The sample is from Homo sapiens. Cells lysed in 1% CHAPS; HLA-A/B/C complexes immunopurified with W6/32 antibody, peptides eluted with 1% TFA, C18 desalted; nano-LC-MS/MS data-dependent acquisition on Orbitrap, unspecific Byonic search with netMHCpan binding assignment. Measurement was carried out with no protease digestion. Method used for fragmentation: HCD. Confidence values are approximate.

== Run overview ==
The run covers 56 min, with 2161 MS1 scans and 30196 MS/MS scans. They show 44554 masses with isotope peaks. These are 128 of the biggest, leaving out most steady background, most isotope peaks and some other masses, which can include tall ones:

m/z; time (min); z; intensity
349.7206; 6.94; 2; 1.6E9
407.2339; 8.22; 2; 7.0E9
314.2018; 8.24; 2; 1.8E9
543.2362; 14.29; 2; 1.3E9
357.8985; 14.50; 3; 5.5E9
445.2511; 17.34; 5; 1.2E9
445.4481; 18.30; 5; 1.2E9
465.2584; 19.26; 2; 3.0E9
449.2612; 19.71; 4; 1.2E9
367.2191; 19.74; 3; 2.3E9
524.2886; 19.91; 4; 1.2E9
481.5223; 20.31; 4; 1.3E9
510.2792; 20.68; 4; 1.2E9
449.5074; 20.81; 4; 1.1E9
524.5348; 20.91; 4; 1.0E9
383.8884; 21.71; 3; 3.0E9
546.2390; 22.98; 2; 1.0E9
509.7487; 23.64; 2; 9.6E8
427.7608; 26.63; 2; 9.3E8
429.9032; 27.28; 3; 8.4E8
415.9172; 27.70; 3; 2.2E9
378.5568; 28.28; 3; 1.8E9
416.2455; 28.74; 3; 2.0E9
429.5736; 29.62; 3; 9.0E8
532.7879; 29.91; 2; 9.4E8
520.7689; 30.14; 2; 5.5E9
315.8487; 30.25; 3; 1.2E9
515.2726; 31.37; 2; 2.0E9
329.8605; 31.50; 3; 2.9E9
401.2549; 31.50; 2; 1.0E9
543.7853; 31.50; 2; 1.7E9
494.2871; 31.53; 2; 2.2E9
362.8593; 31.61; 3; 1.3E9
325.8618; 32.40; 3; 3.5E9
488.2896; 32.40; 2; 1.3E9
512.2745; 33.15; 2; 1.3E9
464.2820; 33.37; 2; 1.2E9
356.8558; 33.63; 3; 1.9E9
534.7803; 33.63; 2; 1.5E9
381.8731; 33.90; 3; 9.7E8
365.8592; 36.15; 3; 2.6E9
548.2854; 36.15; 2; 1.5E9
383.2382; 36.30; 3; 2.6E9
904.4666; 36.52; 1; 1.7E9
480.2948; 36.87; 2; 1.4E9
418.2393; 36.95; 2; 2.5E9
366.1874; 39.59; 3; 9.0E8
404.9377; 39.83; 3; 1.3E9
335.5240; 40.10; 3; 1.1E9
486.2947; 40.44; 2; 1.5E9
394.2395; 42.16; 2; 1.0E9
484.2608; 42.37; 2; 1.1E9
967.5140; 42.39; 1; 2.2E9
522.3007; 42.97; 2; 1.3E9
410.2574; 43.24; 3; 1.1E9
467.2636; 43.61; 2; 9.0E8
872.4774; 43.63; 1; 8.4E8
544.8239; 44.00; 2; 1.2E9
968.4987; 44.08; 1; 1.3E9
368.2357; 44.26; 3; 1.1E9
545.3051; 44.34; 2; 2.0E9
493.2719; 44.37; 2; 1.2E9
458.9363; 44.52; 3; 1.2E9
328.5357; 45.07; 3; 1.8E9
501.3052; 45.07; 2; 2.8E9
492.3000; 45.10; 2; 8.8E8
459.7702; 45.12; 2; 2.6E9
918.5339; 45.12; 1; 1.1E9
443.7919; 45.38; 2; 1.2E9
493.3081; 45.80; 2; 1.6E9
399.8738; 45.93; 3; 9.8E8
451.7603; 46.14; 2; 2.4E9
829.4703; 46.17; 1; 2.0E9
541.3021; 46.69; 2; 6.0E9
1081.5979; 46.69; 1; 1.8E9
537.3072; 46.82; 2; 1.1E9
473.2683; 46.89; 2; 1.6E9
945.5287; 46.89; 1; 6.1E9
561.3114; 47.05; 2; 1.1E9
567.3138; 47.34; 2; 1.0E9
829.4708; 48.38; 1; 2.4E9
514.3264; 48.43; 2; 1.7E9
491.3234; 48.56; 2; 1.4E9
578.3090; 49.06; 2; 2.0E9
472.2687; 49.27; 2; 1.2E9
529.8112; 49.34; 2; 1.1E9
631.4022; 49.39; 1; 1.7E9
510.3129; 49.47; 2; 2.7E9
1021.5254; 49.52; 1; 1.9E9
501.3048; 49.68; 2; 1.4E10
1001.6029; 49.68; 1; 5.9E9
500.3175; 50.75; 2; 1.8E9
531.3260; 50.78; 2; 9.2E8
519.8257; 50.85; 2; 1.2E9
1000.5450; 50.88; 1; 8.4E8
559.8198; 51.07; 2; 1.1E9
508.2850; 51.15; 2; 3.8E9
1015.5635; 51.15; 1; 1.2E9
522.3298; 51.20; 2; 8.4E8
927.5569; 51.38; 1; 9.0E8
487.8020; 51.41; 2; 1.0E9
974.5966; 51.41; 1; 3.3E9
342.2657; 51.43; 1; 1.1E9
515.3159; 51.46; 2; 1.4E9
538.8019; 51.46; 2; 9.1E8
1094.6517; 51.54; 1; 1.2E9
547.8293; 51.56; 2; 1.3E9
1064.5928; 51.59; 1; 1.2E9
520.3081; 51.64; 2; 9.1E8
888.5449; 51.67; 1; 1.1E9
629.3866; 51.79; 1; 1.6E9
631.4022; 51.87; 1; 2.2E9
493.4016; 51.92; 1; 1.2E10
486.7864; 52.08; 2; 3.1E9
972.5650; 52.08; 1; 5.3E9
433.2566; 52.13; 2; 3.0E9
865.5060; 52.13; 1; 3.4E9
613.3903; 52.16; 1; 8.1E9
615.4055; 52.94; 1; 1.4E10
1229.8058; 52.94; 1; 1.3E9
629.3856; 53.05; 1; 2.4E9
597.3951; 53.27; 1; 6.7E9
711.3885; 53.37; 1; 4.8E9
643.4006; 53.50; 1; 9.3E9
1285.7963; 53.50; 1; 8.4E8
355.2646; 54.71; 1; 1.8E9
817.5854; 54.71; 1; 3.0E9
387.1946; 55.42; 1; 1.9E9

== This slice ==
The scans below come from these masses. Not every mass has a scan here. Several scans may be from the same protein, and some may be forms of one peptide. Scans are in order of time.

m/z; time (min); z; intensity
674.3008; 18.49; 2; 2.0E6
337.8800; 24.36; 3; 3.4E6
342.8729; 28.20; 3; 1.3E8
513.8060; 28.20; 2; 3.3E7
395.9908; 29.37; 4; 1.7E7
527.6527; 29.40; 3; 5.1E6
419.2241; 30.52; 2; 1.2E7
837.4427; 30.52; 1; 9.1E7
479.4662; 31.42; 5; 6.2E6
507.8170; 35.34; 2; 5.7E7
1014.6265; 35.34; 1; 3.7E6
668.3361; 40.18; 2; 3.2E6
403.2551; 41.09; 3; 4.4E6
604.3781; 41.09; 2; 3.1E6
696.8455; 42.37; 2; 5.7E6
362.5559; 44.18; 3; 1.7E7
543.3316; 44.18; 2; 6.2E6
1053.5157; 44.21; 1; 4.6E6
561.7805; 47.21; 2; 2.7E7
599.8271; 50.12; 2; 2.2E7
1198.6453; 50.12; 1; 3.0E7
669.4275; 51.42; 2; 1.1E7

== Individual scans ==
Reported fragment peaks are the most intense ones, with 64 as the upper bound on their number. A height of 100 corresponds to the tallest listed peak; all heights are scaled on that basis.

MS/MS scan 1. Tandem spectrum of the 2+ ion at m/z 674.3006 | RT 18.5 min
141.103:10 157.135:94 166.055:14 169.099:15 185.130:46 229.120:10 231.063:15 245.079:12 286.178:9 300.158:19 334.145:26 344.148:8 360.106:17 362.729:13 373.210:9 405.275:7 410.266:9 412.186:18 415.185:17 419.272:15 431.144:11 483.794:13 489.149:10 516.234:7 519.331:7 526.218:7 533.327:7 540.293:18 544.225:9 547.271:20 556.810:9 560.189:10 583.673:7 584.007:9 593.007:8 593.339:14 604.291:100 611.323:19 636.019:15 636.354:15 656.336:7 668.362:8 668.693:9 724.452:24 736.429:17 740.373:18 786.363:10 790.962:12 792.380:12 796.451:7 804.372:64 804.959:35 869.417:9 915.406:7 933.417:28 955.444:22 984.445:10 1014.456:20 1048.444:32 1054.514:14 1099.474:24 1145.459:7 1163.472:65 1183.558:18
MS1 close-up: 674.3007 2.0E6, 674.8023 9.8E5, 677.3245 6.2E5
Candidate sequences:
1. ALDDEEAGGRPAM[Oxidation] - 0.99
Identified fragments:
* 141.10 = int(PA-CO)
* 157.14 = a2
* 166.06 = y1
* 169.10 = int(PA)
* 185.13 = b2
* 229.12 = int(LD)
* 231.06 = int(DD)
* 245.08 = int(DE)
* 300.16 = b3
* 334.15 = y3
* 344.15 = int(LDD)
* 360.11 = int(DDE)
* 415.19 = b4
* 489.15 = int(DDEE)
* 516.23 = a5
* 526.22 = b5-H2O
* 540.29 = y6-CH4SO
* 544.23 = b5
* 547.27 = y5
* 604.29 = y6
* 740.37 = y8-CH4SO
* 786.36 = y8-H2O
* 804.37 = y8
* 869.42 = y9-CH4SO
* 915.41 = y9-H2O
* 933.42 = y9
* 984.45 = y10-CH4SO
* 1014.46 = b10
* 1048.44 = y10
* 1099.47 = y11-CH4SO
* 1145.46 = y11-H2O
* 1163.47 = y11

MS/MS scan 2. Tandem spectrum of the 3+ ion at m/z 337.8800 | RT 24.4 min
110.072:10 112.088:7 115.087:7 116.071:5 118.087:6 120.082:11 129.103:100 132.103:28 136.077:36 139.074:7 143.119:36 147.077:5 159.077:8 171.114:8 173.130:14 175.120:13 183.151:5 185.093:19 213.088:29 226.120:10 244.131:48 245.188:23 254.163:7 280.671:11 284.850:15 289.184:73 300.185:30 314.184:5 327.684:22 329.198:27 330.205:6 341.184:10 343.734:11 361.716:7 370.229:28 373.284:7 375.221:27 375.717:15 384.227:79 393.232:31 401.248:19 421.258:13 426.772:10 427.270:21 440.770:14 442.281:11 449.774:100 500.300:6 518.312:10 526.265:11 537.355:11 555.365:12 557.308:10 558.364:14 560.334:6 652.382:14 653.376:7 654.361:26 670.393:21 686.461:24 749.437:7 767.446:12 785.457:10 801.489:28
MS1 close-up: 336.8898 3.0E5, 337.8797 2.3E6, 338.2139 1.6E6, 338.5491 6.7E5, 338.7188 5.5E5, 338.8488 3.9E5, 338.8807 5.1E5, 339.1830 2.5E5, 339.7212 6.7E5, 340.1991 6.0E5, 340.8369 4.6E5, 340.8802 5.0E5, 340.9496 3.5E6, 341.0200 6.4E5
Candidate sequences:
1. LPDKGQKLI - 0.99
Identified fragments:
* 132.10 = y1
* 183.15 = a2
* 245.19 = y2
* 300.19 = y8+++
* 314.18 = int(KGQ)
* 341.18 = int(PDK)
* 343.73 = y6++
* 373.28 = y3
* 375.22 = b7-H2O++
* 375.72 = b7-NH3++
* 384.23 = b7++
* 401.25 = y7++
* 427.27 = int(GQKL)
* 440.77 = b8++
* 442.28 = int(KGQK)
* 449.77 = y8++
* 526.27 = int(PDKGQ)
* 558.36 = y5
* 654.36 = int(PDKGQK)
* 686.46 = y6
* 749.44 = b7-H2O
* 767.45 = b7
* 801.49 = y7

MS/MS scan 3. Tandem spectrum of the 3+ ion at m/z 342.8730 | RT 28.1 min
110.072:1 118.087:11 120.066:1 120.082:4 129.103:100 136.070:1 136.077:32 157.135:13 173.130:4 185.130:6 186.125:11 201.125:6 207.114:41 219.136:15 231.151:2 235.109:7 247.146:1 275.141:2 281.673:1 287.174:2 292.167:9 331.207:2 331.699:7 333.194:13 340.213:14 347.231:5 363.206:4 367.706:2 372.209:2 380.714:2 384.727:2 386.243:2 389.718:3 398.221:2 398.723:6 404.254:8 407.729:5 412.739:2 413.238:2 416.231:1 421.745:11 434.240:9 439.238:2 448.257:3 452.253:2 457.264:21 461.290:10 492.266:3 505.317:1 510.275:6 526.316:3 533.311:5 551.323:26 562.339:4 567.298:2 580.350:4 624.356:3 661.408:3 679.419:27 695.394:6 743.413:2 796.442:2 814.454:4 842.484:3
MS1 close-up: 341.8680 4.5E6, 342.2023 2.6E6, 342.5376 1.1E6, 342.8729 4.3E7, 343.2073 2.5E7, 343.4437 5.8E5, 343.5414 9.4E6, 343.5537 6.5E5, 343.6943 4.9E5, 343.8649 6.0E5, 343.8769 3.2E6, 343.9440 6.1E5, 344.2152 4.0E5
Candidate sequences:
1. IAYKFGKTV - 0.99
Identified fragments:
* 118.09 = y1
* 120.08 = F immonium
* 136.08 = Y immonium
* 157.14 = a2
* 185.13 = b2
* 186.13 = int(GK)
* 201.13 = y2-H2O
* 207.11 = int(AY-CO)
* 219.14 = y2
* 235.11 = int(AY)
* 287.17 = int(GKT)
* 292.17 = int(YK)
* 331.21 = y6-H2O++
* 331.70 = y6-NH3++
* 333.19 = int(KFG)
* 340.21 = y6++
* 347.23 = y3
* 363.21 = int(AYK)
* 386.24 = y4-H2O
* 404.25 = y4
* 412.74 = y7-H2O++
* 421.75 = y7++
* 434.24 = int(FGKT)
* 439.24 = int(YKF)
* 448.26 = y8-H2O++
* 457.26 = y8++
* 461.29 = int(KFGK)
* 510.28 = int(AYKF)
* 533.31 = y5-H2O
* 551.32 = y5
* 661.41 = y6-H2O
* 679.42 = y6
* 842.48 = y7

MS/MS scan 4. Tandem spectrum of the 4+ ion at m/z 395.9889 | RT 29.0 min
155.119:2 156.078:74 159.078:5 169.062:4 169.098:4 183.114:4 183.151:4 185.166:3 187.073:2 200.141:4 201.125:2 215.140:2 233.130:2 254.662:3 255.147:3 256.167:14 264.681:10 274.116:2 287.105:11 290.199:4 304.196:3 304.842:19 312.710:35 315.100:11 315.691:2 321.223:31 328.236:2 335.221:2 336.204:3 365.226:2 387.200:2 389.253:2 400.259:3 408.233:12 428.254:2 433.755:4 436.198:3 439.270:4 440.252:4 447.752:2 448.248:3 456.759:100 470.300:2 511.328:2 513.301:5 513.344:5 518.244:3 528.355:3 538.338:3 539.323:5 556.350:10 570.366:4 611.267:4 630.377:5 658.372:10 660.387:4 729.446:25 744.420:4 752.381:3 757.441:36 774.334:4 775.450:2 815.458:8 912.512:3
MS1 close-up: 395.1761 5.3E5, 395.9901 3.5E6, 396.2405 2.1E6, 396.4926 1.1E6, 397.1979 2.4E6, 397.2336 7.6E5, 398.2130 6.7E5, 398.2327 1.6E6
Candidate sequences:
1. KAKEVLPAIRGYVH - 0.99
Identified fragments:
* 156.08 = y1
* 169.10 = int(PA)
* 183.11 = b2-NH3
* 200.14 = b2
* 255.15 = y2
* 256.17 = b7+++
* 304.84 = y8+++
* 328.24 = b3
* 335.22 = b6++
* 408.23 = y7++
* 428.25 = int(AKEV)
* 439.27 = b4-H2O
* 440.25 = b4-NH3
* 448.25 = y8-NH3++
* 456.76 = y8++
* 470.30 = int(KEVL)
* 513.30 = y9++
* 528.36 = a5
* 538.34 = b5-H2O
* 539.32 = b5-NH3
* 556.35 = b5
* 658.37 = int(PAIRGY)
* 744.42 = y6
* 815.46 = y7
* 912.51 = y8

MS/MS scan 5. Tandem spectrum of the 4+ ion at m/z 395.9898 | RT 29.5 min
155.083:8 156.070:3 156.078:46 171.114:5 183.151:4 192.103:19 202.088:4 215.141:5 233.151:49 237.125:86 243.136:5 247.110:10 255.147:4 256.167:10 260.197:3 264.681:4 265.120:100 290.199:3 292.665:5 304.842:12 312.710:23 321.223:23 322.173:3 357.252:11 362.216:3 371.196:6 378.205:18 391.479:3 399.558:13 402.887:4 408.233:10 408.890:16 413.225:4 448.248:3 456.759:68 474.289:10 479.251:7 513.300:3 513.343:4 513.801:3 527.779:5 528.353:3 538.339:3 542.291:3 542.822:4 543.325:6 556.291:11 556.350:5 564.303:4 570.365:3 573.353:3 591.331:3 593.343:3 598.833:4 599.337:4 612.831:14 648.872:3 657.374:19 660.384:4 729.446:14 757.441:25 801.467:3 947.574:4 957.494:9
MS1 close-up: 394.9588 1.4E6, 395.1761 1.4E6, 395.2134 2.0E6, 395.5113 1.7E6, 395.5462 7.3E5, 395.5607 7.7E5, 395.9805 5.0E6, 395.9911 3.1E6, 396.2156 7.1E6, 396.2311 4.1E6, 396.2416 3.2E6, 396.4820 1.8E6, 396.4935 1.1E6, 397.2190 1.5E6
The same precursor as scan 4. Shared peaks include scan 4's b5, b7+++, y1, y2, y7++, y8++, y8+++ and y9++.
Candidate sequences:
1. KAKEVLPAIRGYVH - 0.90
Identified fragments:
* 156.08 = y1
* 255.15 = y2
* 256.17 = b7+++
* 304.84 = y8+++
* 408.23 = y7++
* 448.25 = y8-NH3++
* 456.76 = y8++
* 513.30 = y9++
* 513.80 = y9++ 13C
* 528.35 = a5
* 538.34 = b5-H2O
* 556.35 = b5

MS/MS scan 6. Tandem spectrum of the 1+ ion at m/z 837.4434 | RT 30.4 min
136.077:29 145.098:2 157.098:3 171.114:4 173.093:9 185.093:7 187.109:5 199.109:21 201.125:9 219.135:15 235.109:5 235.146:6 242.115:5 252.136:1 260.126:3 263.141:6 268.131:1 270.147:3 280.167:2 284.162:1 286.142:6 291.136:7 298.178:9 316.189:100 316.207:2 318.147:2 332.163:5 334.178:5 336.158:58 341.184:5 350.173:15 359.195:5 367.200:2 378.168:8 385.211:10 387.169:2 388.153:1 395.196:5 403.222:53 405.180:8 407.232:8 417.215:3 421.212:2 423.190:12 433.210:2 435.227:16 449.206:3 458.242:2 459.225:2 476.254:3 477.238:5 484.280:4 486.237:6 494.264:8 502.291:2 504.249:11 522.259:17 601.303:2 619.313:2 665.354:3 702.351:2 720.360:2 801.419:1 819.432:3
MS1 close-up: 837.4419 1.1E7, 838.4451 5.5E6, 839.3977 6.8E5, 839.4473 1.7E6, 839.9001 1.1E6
Candidate sequences:
1. TAYVSPTV - 0.99
Identified fragments:
* 136.08 = Y immonium
* 145.10 = a2
* 157.10 = int(SP-CO)
* 171.11 = int(PT-CO)
* 173.09 = b2
* 185.09 = int(SP)
* 187.11 = int(VS)
* 199.11 = int(PT)
* 201.13 = y2-H2O
* 219.14 = y2
* 235.11 = int(AY)
* 235.15 = int(YV-CO)
* 263.14 = int(YV)
* 268.13 = int(SPT-H2O)
* 284.16 = int(VSP)
* 286.14 = int(SPT)
* 298.18 = y3-H2O
* 316.19 = y3
* 332.16 = int(YVS-H2O)
* 334.18 = int(AYV)
* 336.16 = b3
* 350.17 = int(YVS)
* 385.21 = y4-H2O
* 403.22 = y4
* 407.23 = a4
* 417.22 = b4-H2O
* 421.21 = int(AYVS)
* 435.23 = b4
* 484.28 = y5-H2O
* 494.26 = a5
* 502.29 = y5
* 504.25 = b5-H2O
* 522.26 = b5
* 601.30 = b6-H2O
* 619.31 = b6
* 665.35 = y6
* 702.35 = b7-H2O
* 720.36 = b7
* 819.43 = p-H2O

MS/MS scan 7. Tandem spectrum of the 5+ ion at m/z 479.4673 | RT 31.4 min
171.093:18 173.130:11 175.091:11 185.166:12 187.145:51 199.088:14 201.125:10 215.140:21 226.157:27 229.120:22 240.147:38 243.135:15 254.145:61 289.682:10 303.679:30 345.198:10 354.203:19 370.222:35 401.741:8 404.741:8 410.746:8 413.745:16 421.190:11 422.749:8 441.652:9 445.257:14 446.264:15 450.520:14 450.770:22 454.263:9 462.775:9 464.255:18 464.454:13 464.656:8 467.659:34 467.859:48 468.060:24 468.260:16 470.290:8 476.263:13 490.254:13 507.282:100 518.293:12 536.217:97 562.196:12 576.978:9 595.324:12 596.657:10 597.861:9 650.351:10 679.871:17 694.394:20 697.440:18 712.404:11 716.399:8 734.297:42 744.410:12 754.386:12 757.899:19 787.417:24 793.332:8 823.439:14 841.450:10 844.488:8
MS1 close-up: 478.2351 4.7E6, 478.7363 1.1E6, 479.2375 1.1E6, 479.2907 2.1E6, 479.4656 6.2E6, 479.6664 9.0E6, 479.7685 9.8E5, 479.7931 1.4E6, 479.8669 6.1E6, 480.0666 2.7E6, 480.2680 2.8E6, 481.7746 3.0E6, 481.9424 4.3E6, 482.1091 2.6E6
Candidate sequences: unassigned

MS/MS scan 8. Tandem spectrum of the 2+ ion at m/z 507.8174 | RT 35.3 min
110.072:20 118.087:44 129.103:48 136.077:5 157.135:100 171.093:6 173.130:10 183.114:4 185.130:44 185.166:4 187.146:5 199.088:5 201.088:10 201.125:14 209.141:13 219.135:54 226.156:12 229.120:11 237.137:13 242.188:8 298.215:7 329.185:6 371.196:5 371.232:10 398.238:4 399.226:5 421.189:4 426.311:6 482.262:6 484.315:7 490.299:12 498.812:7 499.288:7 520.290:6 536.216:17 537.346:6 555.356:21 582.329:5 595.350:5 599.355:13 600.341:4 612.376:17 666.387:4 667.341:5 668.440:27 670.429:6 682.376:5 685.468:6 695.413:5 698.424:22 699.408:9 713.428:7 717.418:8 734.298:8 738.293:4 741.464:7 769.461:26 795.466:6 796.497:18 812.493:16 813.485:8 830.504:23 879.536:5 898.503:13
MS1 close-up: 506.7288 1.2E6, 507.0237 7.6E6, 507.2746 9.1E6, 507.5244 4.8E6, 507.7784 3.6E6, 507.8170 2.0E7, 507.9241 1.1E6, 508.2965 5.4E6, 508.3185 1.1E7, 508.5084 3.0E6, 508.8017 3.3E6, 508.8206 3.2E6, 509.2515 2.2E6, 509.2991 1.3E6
Candidate sequences:
1. AIIKEIQTV - 0.99
Identified fragments:
* 118.09 = y1
* 157.14 = a2
* 185.13 = b2
* 201.13 = y2-H2O
* 219.14 = y2
* 242.19 = int(IK)
* 298.22 = b3
* 329.19 = y3-H2O
* 371.20 = int(EIQ)
* 371.23 = int(IKE)
* 426.31 = b4
* 484.32 = int(IIKE)
* 498.81 = p-H2O++
* 499.29 = int(KEIQ)
* 537.35 = b5-H2O
* 555.36 = b5
* 668.44 = b6
* 699.41 = y6-H2O
* 717.42 = y6
* 796.50 = b7
* 812.49 = y7-H2O
* 813.49 = y7-NH3
* 830.50 = y7
* 879.54 = b8-H2O

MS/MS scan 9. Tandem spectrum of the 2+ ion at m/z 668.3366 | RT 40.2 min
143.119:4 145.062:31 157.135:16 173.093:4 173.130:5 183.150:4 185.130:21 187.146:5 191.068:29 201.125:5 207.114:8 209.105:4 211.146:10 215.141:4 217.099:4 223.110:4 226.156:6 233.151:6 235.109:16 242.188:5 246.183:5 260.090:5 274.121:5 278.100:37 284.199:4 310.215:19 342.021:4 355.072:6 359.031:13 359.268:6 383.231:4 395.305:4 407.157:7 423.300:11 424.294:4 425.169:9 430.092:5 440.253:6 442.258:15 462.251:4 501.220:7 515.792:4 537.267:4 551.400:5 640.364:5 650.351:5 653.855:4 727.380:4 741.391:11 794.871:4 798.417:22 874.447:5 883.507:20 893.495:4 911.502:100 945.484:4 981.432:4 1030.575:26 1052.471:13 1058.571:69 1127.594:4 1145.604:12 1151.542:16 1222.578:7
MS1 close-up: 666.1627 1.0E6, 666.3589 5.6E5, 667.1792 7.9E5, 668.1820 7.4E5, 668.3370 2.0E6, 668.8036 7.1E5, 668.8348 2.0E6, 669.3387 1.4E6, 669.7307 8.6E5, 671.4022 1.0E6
Candidate sequences:
1. LAVARDDGLFSGD - 0.99
Identified fragments:
* 145.06 = int(SG)
* 157.14 = a2
* 185.13 = b2
* 191.07 = y2
* 207.11 = int(FS-CO)
* 217.10 = int(FS-H2O)
* 235.11 = int(FS)
* 260.09 = y3-H2O
* 278.10 = y3
* 284.20 = b3
* 407.16 = y4-H2O
* 425.17 = y4
* 741.39 = b7
* 798.42 = b8
* 883.51 = a9
* 893.50 = b9-H2O
* 911.50 = b9
* 981.43 = y9
* 1030.58 = a10
* 1052.47 = y10
* 1058.57 = b10
* 1127.59 = b11-H2O
* 1145.60 = b11
* 1151.54 = y11
* 1222.58 = y12

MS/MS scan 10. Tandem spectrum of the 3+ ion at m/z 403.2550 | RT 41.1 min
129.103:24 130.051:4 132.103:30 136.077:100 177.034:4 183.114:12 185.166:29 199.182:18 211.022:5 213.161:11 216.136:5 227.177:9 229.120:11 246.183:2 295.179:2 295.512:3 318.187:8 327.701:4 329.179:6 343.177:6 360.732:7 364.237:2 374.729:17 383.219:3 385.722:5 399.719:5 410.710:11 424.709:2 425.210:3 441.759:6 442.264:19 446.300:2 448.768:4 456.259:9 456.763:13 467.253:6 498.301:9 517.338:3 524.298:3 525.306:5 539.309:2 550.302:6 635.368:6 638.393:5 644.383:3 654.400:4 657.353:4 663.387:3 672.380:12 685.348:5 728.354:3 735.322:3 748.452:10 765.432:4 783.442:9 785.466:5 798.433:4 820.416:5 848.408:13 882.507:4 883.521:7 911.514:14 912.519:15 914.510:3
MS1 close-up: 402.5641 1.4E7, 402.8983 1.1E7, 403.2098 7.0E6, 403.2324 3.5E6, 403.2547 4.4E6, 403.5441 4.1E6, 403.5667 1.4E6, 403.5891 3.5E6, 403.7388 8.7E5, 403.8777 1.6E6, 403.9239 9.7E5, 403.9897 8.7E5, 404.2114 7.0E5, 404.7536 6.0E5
Candidate sequences:
1. VLLVEHALSKV - 0.99
Identified fragments:
* 185.17 = a2
* 213.16 = b2
* 246.18 = y2
* 327.70 = y6++
* 383.22 = y7-H2O++
* 441.76 = y8++
* 446.30 = y4
* 498.30 = y9++
* 517.34 = y5
* 654.40 = y6
* 765.43 = y7-H2O
* 783.44 = y7
* 882.51 = y8

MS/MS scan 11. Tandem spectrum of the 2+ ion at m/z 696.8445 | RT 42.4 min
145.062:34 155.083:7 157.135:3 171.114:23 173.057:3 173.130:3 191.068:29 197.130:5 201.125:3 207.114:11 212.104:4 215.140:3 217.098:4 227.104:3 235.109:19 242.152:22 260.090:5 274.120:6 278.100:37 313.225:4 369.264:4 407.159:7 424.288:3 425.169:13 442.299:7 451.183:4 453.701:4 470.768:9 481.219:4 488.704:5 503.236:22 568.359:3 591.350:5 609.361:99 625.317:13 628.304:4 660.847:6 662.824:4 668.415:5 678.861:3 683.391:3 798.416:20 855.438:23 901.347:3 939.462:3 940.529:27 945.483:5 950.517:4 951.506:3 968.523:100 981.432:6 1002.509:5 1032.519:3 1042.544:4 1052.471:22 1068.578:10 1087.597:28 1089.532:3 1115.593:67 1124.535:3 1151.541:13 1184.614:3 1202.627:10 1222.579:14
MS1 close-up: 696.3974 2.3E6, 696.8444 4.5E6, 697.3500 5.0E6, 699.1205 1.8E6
Compared with scan 9, this peptide measures about 57.02 Da heavier. The peaks in common include scan 9's y2, y3, y4, y9, y10, y11 and y12. Shifted by that mass: scan 9's b2 to 242.15 (b3 here), b7 to 798.42 (b8 here), b8 to 855.44 (b9 here), b9 to 968.52 (b10 here), b10 to 1115.59 (b11 here).
Candidate sequences:
1. GLAVARDDGLFSGD - 0.99
Identified fragments:
* 145.06 = int(SG)
* 171.11 = b2
* 173.06 = y2-H2O
* 191.07 = y2
* 207.11 = int(FS-CO)
* 217.10 = int(FS-H2O)
* 235.11 = int(FS)
* 242.15 = b3
* 260.09 = y3-H2O
* 278.10 = y3
* 407.16 = y4-H2O
* 425.17 = y4
* 568.36 = b6
* 683.39 = b7
* 798.42 = b8
* 855.44 = b9
* 940.53 = a10
* 950.52 = b10-H2O
* 968.52 = b10
* 981.43 = y9
* 1052.47 = y10
* 1087.60 = a11
* 1115.59 = b11
* 1151.54 = y11
* 1184.61 = b12-H2O
* 1202.63 = b12
* 1222.58 = y12

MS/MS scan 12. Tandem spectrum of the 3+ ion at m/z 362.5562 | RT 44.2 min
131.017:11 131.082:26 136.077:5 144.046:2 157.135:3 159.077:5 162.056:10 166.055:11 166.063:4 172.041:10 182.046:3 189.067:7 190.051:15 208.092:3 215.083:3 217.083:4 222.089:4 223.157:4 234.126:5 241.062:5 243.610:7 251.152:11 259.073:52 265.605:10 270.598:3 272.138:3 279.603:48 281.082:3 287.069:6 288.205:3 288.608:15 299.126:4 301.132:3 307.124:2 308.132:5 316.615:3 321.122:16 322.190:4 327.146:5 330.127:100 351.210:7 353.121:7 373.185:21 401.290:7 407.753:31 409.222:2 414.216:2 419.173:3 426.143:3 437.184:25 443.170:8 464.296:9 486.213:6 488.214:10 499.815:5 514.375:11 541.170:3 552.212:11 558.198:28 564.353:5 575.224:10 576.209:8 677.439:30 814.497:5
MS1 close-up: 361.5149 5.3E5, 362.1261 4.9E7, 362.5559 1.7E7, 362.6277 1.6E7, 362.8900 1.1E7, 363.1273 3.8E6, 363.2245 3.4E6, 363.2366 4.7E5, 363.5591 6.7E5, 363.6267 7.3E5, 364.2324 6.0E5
Candidate sequences:
1. SALHYILRI - 0.99
Identified fragments:
* 131.08 = a2
* 136.08 = Y immonium
* 159.08 = b2
* 288.21 = y2
* 401.29 = y3
* 407.75 = y6++
* 409.22 = b4
* 464.30 = y7++
* 499.82 = y8++
* 514.38 = y4
* 677.44 = y5
* 814.50 = y6

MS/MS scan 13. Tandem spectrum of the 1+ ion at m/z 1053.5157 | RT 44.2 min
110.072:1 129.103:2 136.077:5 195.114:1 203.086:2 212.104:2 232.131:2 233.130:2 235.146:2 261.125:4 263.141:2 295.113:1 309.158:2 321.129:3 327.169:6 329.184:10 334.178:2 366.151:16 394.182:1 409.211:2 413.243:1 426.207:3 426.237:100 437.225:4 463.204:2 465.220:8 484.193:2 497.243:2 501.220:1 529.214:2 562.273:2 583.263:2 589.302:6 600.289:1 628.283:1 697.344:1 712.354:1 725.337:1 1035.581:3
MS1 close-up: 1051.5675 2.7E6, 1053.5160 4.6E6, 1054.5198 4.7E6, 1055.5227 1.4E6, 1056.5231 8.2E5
Candidate sequences:
1. AMYVYPPNV - 0.99
Identified fragments:
* 136.08 = Y immonium
* 195.11 = int(PP)
* 203.09 = b2
* 212.10 = int(PN)
* 232.13 = y2
* 233.13 = int(YP-CO)
* 235.15 = int(YV-CO)
* 261.13 = int(YP)
* 263.14 = int(YV)
* 295.11 = int(MY)
* 309.16 = int(PPN)
* 329.18 = y3
* 366.15 = b3
* 394.18 = int(MYV)
* 409.21 = y4-NH3
* 426.21 = int(YVY)
* 426.24 = y4
* 437.23 = a4
* 465.22 = b4
* 589.30 = y5
* 600.29 = a5
* 628.28 = b5
* 697.34 = a6
* 725.34 = b6

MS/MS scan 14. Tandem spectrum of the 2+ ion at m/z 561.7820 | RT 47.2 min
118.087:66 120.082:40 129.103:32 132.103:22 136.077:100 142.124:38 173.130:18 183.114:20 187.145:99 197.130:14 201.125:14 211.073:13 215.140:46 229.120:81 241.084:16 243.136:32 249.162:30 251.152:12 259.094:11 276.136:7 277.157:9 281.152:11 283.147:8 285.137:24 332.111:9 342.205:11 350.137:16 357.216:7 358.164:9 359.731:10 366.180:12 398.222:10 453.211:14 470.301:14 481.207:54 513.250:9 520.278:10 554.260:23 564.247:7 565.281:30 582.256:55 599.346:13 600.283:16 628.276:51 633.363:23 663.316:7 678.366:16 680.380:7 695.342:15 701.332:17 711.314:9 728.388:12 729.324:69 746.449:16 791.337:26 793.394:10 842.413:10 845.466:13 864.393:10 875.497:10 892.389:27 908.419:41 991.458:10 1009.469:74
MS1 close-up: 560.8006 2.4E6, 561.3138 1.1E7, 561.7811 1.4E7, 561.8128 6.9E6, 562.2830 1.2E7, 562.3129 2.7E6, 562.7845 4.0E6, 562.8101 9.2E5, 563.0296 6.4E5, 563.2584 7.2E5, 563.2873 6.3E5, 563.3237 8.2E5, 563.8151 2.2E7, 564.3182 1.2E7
Candidate sequences:
1. ITDDLHFYV - 0.99
Identified fragments:
* 118.09 = y1
* 120.08 = F immonium
* 136.08 = Y immonium
* 187.15 = a2
* 197.13 = b2-H2O
* 215.14 = b2
* 281.15 = y2
* 283.15 = y4++
* 332.11 = int(TDD)
* 366.18 = int(DLH)
* 398.22 = int(LHF)
* 481.21 = int(DDLH)
* 513.25 = int(DLHF)
* 565.28 = y4
* 678.37 = y5
* 695.34 = b6
* 793.39 = y6
* 842.41 = b7
* 908.42 = y7
* 991.46 = y8-H2O
* 1009.47 = y8

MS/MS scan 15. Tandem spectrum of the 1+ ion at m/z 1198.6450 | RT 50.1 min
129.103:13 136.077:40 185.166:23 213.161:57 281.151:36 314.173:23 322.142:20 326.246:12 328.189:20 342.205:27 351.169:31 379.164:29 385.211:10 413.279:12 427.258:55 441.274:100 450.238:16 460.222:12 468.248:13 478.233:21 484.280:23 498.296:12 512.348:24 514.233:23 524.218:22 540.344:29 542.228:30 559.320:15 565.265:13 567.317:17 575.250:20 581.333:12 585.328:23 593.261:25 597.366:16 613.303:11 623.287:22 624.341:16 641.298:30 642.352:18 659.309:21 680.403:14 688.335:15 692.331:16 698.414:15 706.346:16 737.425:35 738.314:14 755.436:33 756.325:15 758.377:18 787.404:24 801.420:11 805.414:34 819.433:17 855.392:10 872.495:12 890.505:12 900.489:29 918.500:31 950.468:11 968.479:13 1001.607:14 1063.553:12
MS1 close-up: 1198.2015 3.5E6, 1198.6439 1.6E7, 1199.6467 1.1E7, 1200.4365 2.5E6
Candidate sequences:
1. VLIDVGTGYYV - 0.99
Identified fragments:
* 136.08 = Y immonium
* 185.17 = a2
* 213.16 = b2
* 281.15 = y2
* 322.14 = int(TGY)
* 326.25 = b3
* 328.19 = int(IDV)
* 342.21 = int(LID)
* 379.16 = int(GTGY)
* 385.21 = int(IDVG)
* 413.28 = a4
* 441.27 = b4
* 512.35 = a5
* 540.34 = b5
* 597.37 = b6
* 641.30 = y6-H2O
* 659.31 = y6
* 680.40 = b7-H2O
* 698.41 = b7
* 737.43 = b8-H2O
* 755.44 = b8
* 758.38 = y7
* 855.39 = y8-H2O
* 890.51 = a9
* 900.49 = b9-H2O
* 918.50 = b9
* 968.48 = y9-H2O
* 1063.55 = b10-H2O

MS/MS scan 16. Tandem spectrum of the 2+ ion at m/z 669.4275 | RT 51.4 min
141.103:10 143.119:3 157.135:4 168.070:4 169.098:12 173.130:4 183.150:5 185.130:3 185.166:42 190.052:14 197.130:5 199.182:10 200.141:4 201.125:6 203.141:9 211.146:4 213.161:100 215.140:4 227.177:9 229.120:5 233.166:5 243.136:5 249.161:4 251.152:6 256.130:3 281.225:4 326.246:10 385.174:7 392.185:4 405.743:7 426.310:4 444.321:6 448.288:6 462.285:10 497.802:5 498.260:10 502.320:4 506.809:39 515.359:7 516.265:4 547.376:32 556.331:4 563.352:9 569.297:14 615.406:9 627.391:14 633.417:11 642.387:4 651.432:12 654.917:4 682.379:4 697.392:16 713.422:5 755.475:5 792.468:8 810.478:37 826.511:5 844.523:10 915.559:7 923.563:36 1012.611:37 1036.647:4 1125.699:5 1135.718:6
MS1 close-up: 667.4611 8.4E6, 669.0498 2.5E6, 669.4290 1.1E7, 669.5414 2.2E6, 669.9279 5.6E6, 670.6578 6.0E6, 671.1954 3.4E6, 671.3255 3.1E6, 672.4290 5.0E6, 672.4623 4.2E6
Candidate sequences:
1. VLLPASEIAKLLA - 0.99
Identified fragments:
* 141.10 = int(PA-CO)
* 169.10 = int(PA)
* 183.15 = int(LP-CO)
* 185.13 = y2-H2O
* 185.17 = a2
* 199.18 = int(LL-CO)
* 200.14 = int(AK)
* 203.14 = y2
* 211.15 = int(LP)
* 213.16 = b2
* 215.14 = int(EI-CO)
* 227.18 = int(LL)
* 243.14 = int(EI)
* 256.13 = int(PAS)
* 326.25 = b3
* 385.17 = int(PASE)
* 426.31 = y4-H2O
* 444.32 = y4
* 497.80 = y10-H2O++
* 498.26 = int(PASEI)
* 506.81 = y10++
* 515.36 = y5
* 563.35 = y11++
* 569.30 = int(PASEIA)
* 826.51 = y8-H2O
* 844.52 = y8
* 915.56 = y9
* 1012.61 = y10
* 1125.70 = y11
* 1135.72 = b11

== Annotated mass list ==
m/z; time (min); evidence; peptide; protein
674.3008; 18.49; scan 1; ALDDEEAGGRPAM[Oxidation]; HNRNPU
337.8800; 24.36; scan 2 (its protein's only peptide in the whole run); LPDKGQKLI; TTF2 (rests on one peptide)
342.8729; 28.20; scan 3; IAYKFGKTV; SARAF
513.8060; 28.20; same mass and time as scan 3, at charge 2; IAYKFGKTV; SARAF
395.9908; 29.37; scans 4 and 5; KAKEVLPAIRGYVH; QSOX1
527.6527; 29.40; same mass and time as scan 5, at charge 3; KAKEVLPAIRGYVH; QSOX1
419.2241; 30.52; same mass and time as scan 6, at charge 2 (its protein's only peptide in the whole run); TAYVSPTV; SLAIN1 (rests on one peptide)
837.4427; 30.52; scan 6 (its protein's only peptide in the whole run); TAYVSPTV; SLAIN1 (rests on one peptide)
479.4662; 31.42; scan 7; no label; -
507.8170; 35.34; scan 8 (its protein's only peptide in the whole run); AIIKEIQTV; CYP19A1 (rests on one peptide)
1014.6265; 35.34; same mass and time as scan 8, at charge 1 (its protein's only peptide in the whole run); AIIKEIQTV; CYP19A1 (rests on one peptide)
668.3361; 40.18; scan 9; LAVARDDGLFSGD; TAGLN2
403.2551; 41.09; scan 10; VLLVEHALSKV; SND1
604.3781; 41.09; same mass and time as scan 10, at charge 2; VLLVEHALSKV; SND1
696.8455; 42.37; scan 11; GLAVARDDGLFSGD; TAGLN2
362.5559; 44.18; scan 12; SALHYILRI; QSOX1
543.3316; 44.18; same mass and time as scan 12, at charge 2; SALHYILRI; QSOX1
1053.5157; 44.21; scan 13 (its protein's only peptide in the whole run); AMYVYPPNV; PIK3CA (rests on one peptide)
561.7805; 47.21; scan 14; ITDDLHFYV; SND1
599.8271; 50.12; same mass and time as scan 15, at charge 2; VLIDVGTGYYV; PFDN5
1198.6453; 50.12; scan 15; VLIDVGTGYYV; PFDN5
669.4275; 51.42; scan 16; VLLPASEIAKLLA; KLHL5

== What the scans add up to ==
- Scans 4, 5 and 12: 2 peptides of Sulfhydryl oxidase 1 (QSOX1, O00391). These scans cover residues 306-314 and 431-444 of its 747 residues.
- Scans 9 and 11: 2 peptides of Transgelin-2 (TAGLN2, P37802). These scans cover residues 134-147 of its 199 residues.
- Scans 10 and 14: 2 peptides of Staphylococcal nuclease domain-containing protein 1 (SND1, Q7KZF4). These scans cover residues 620-630 and 690-698 of its 910 residues.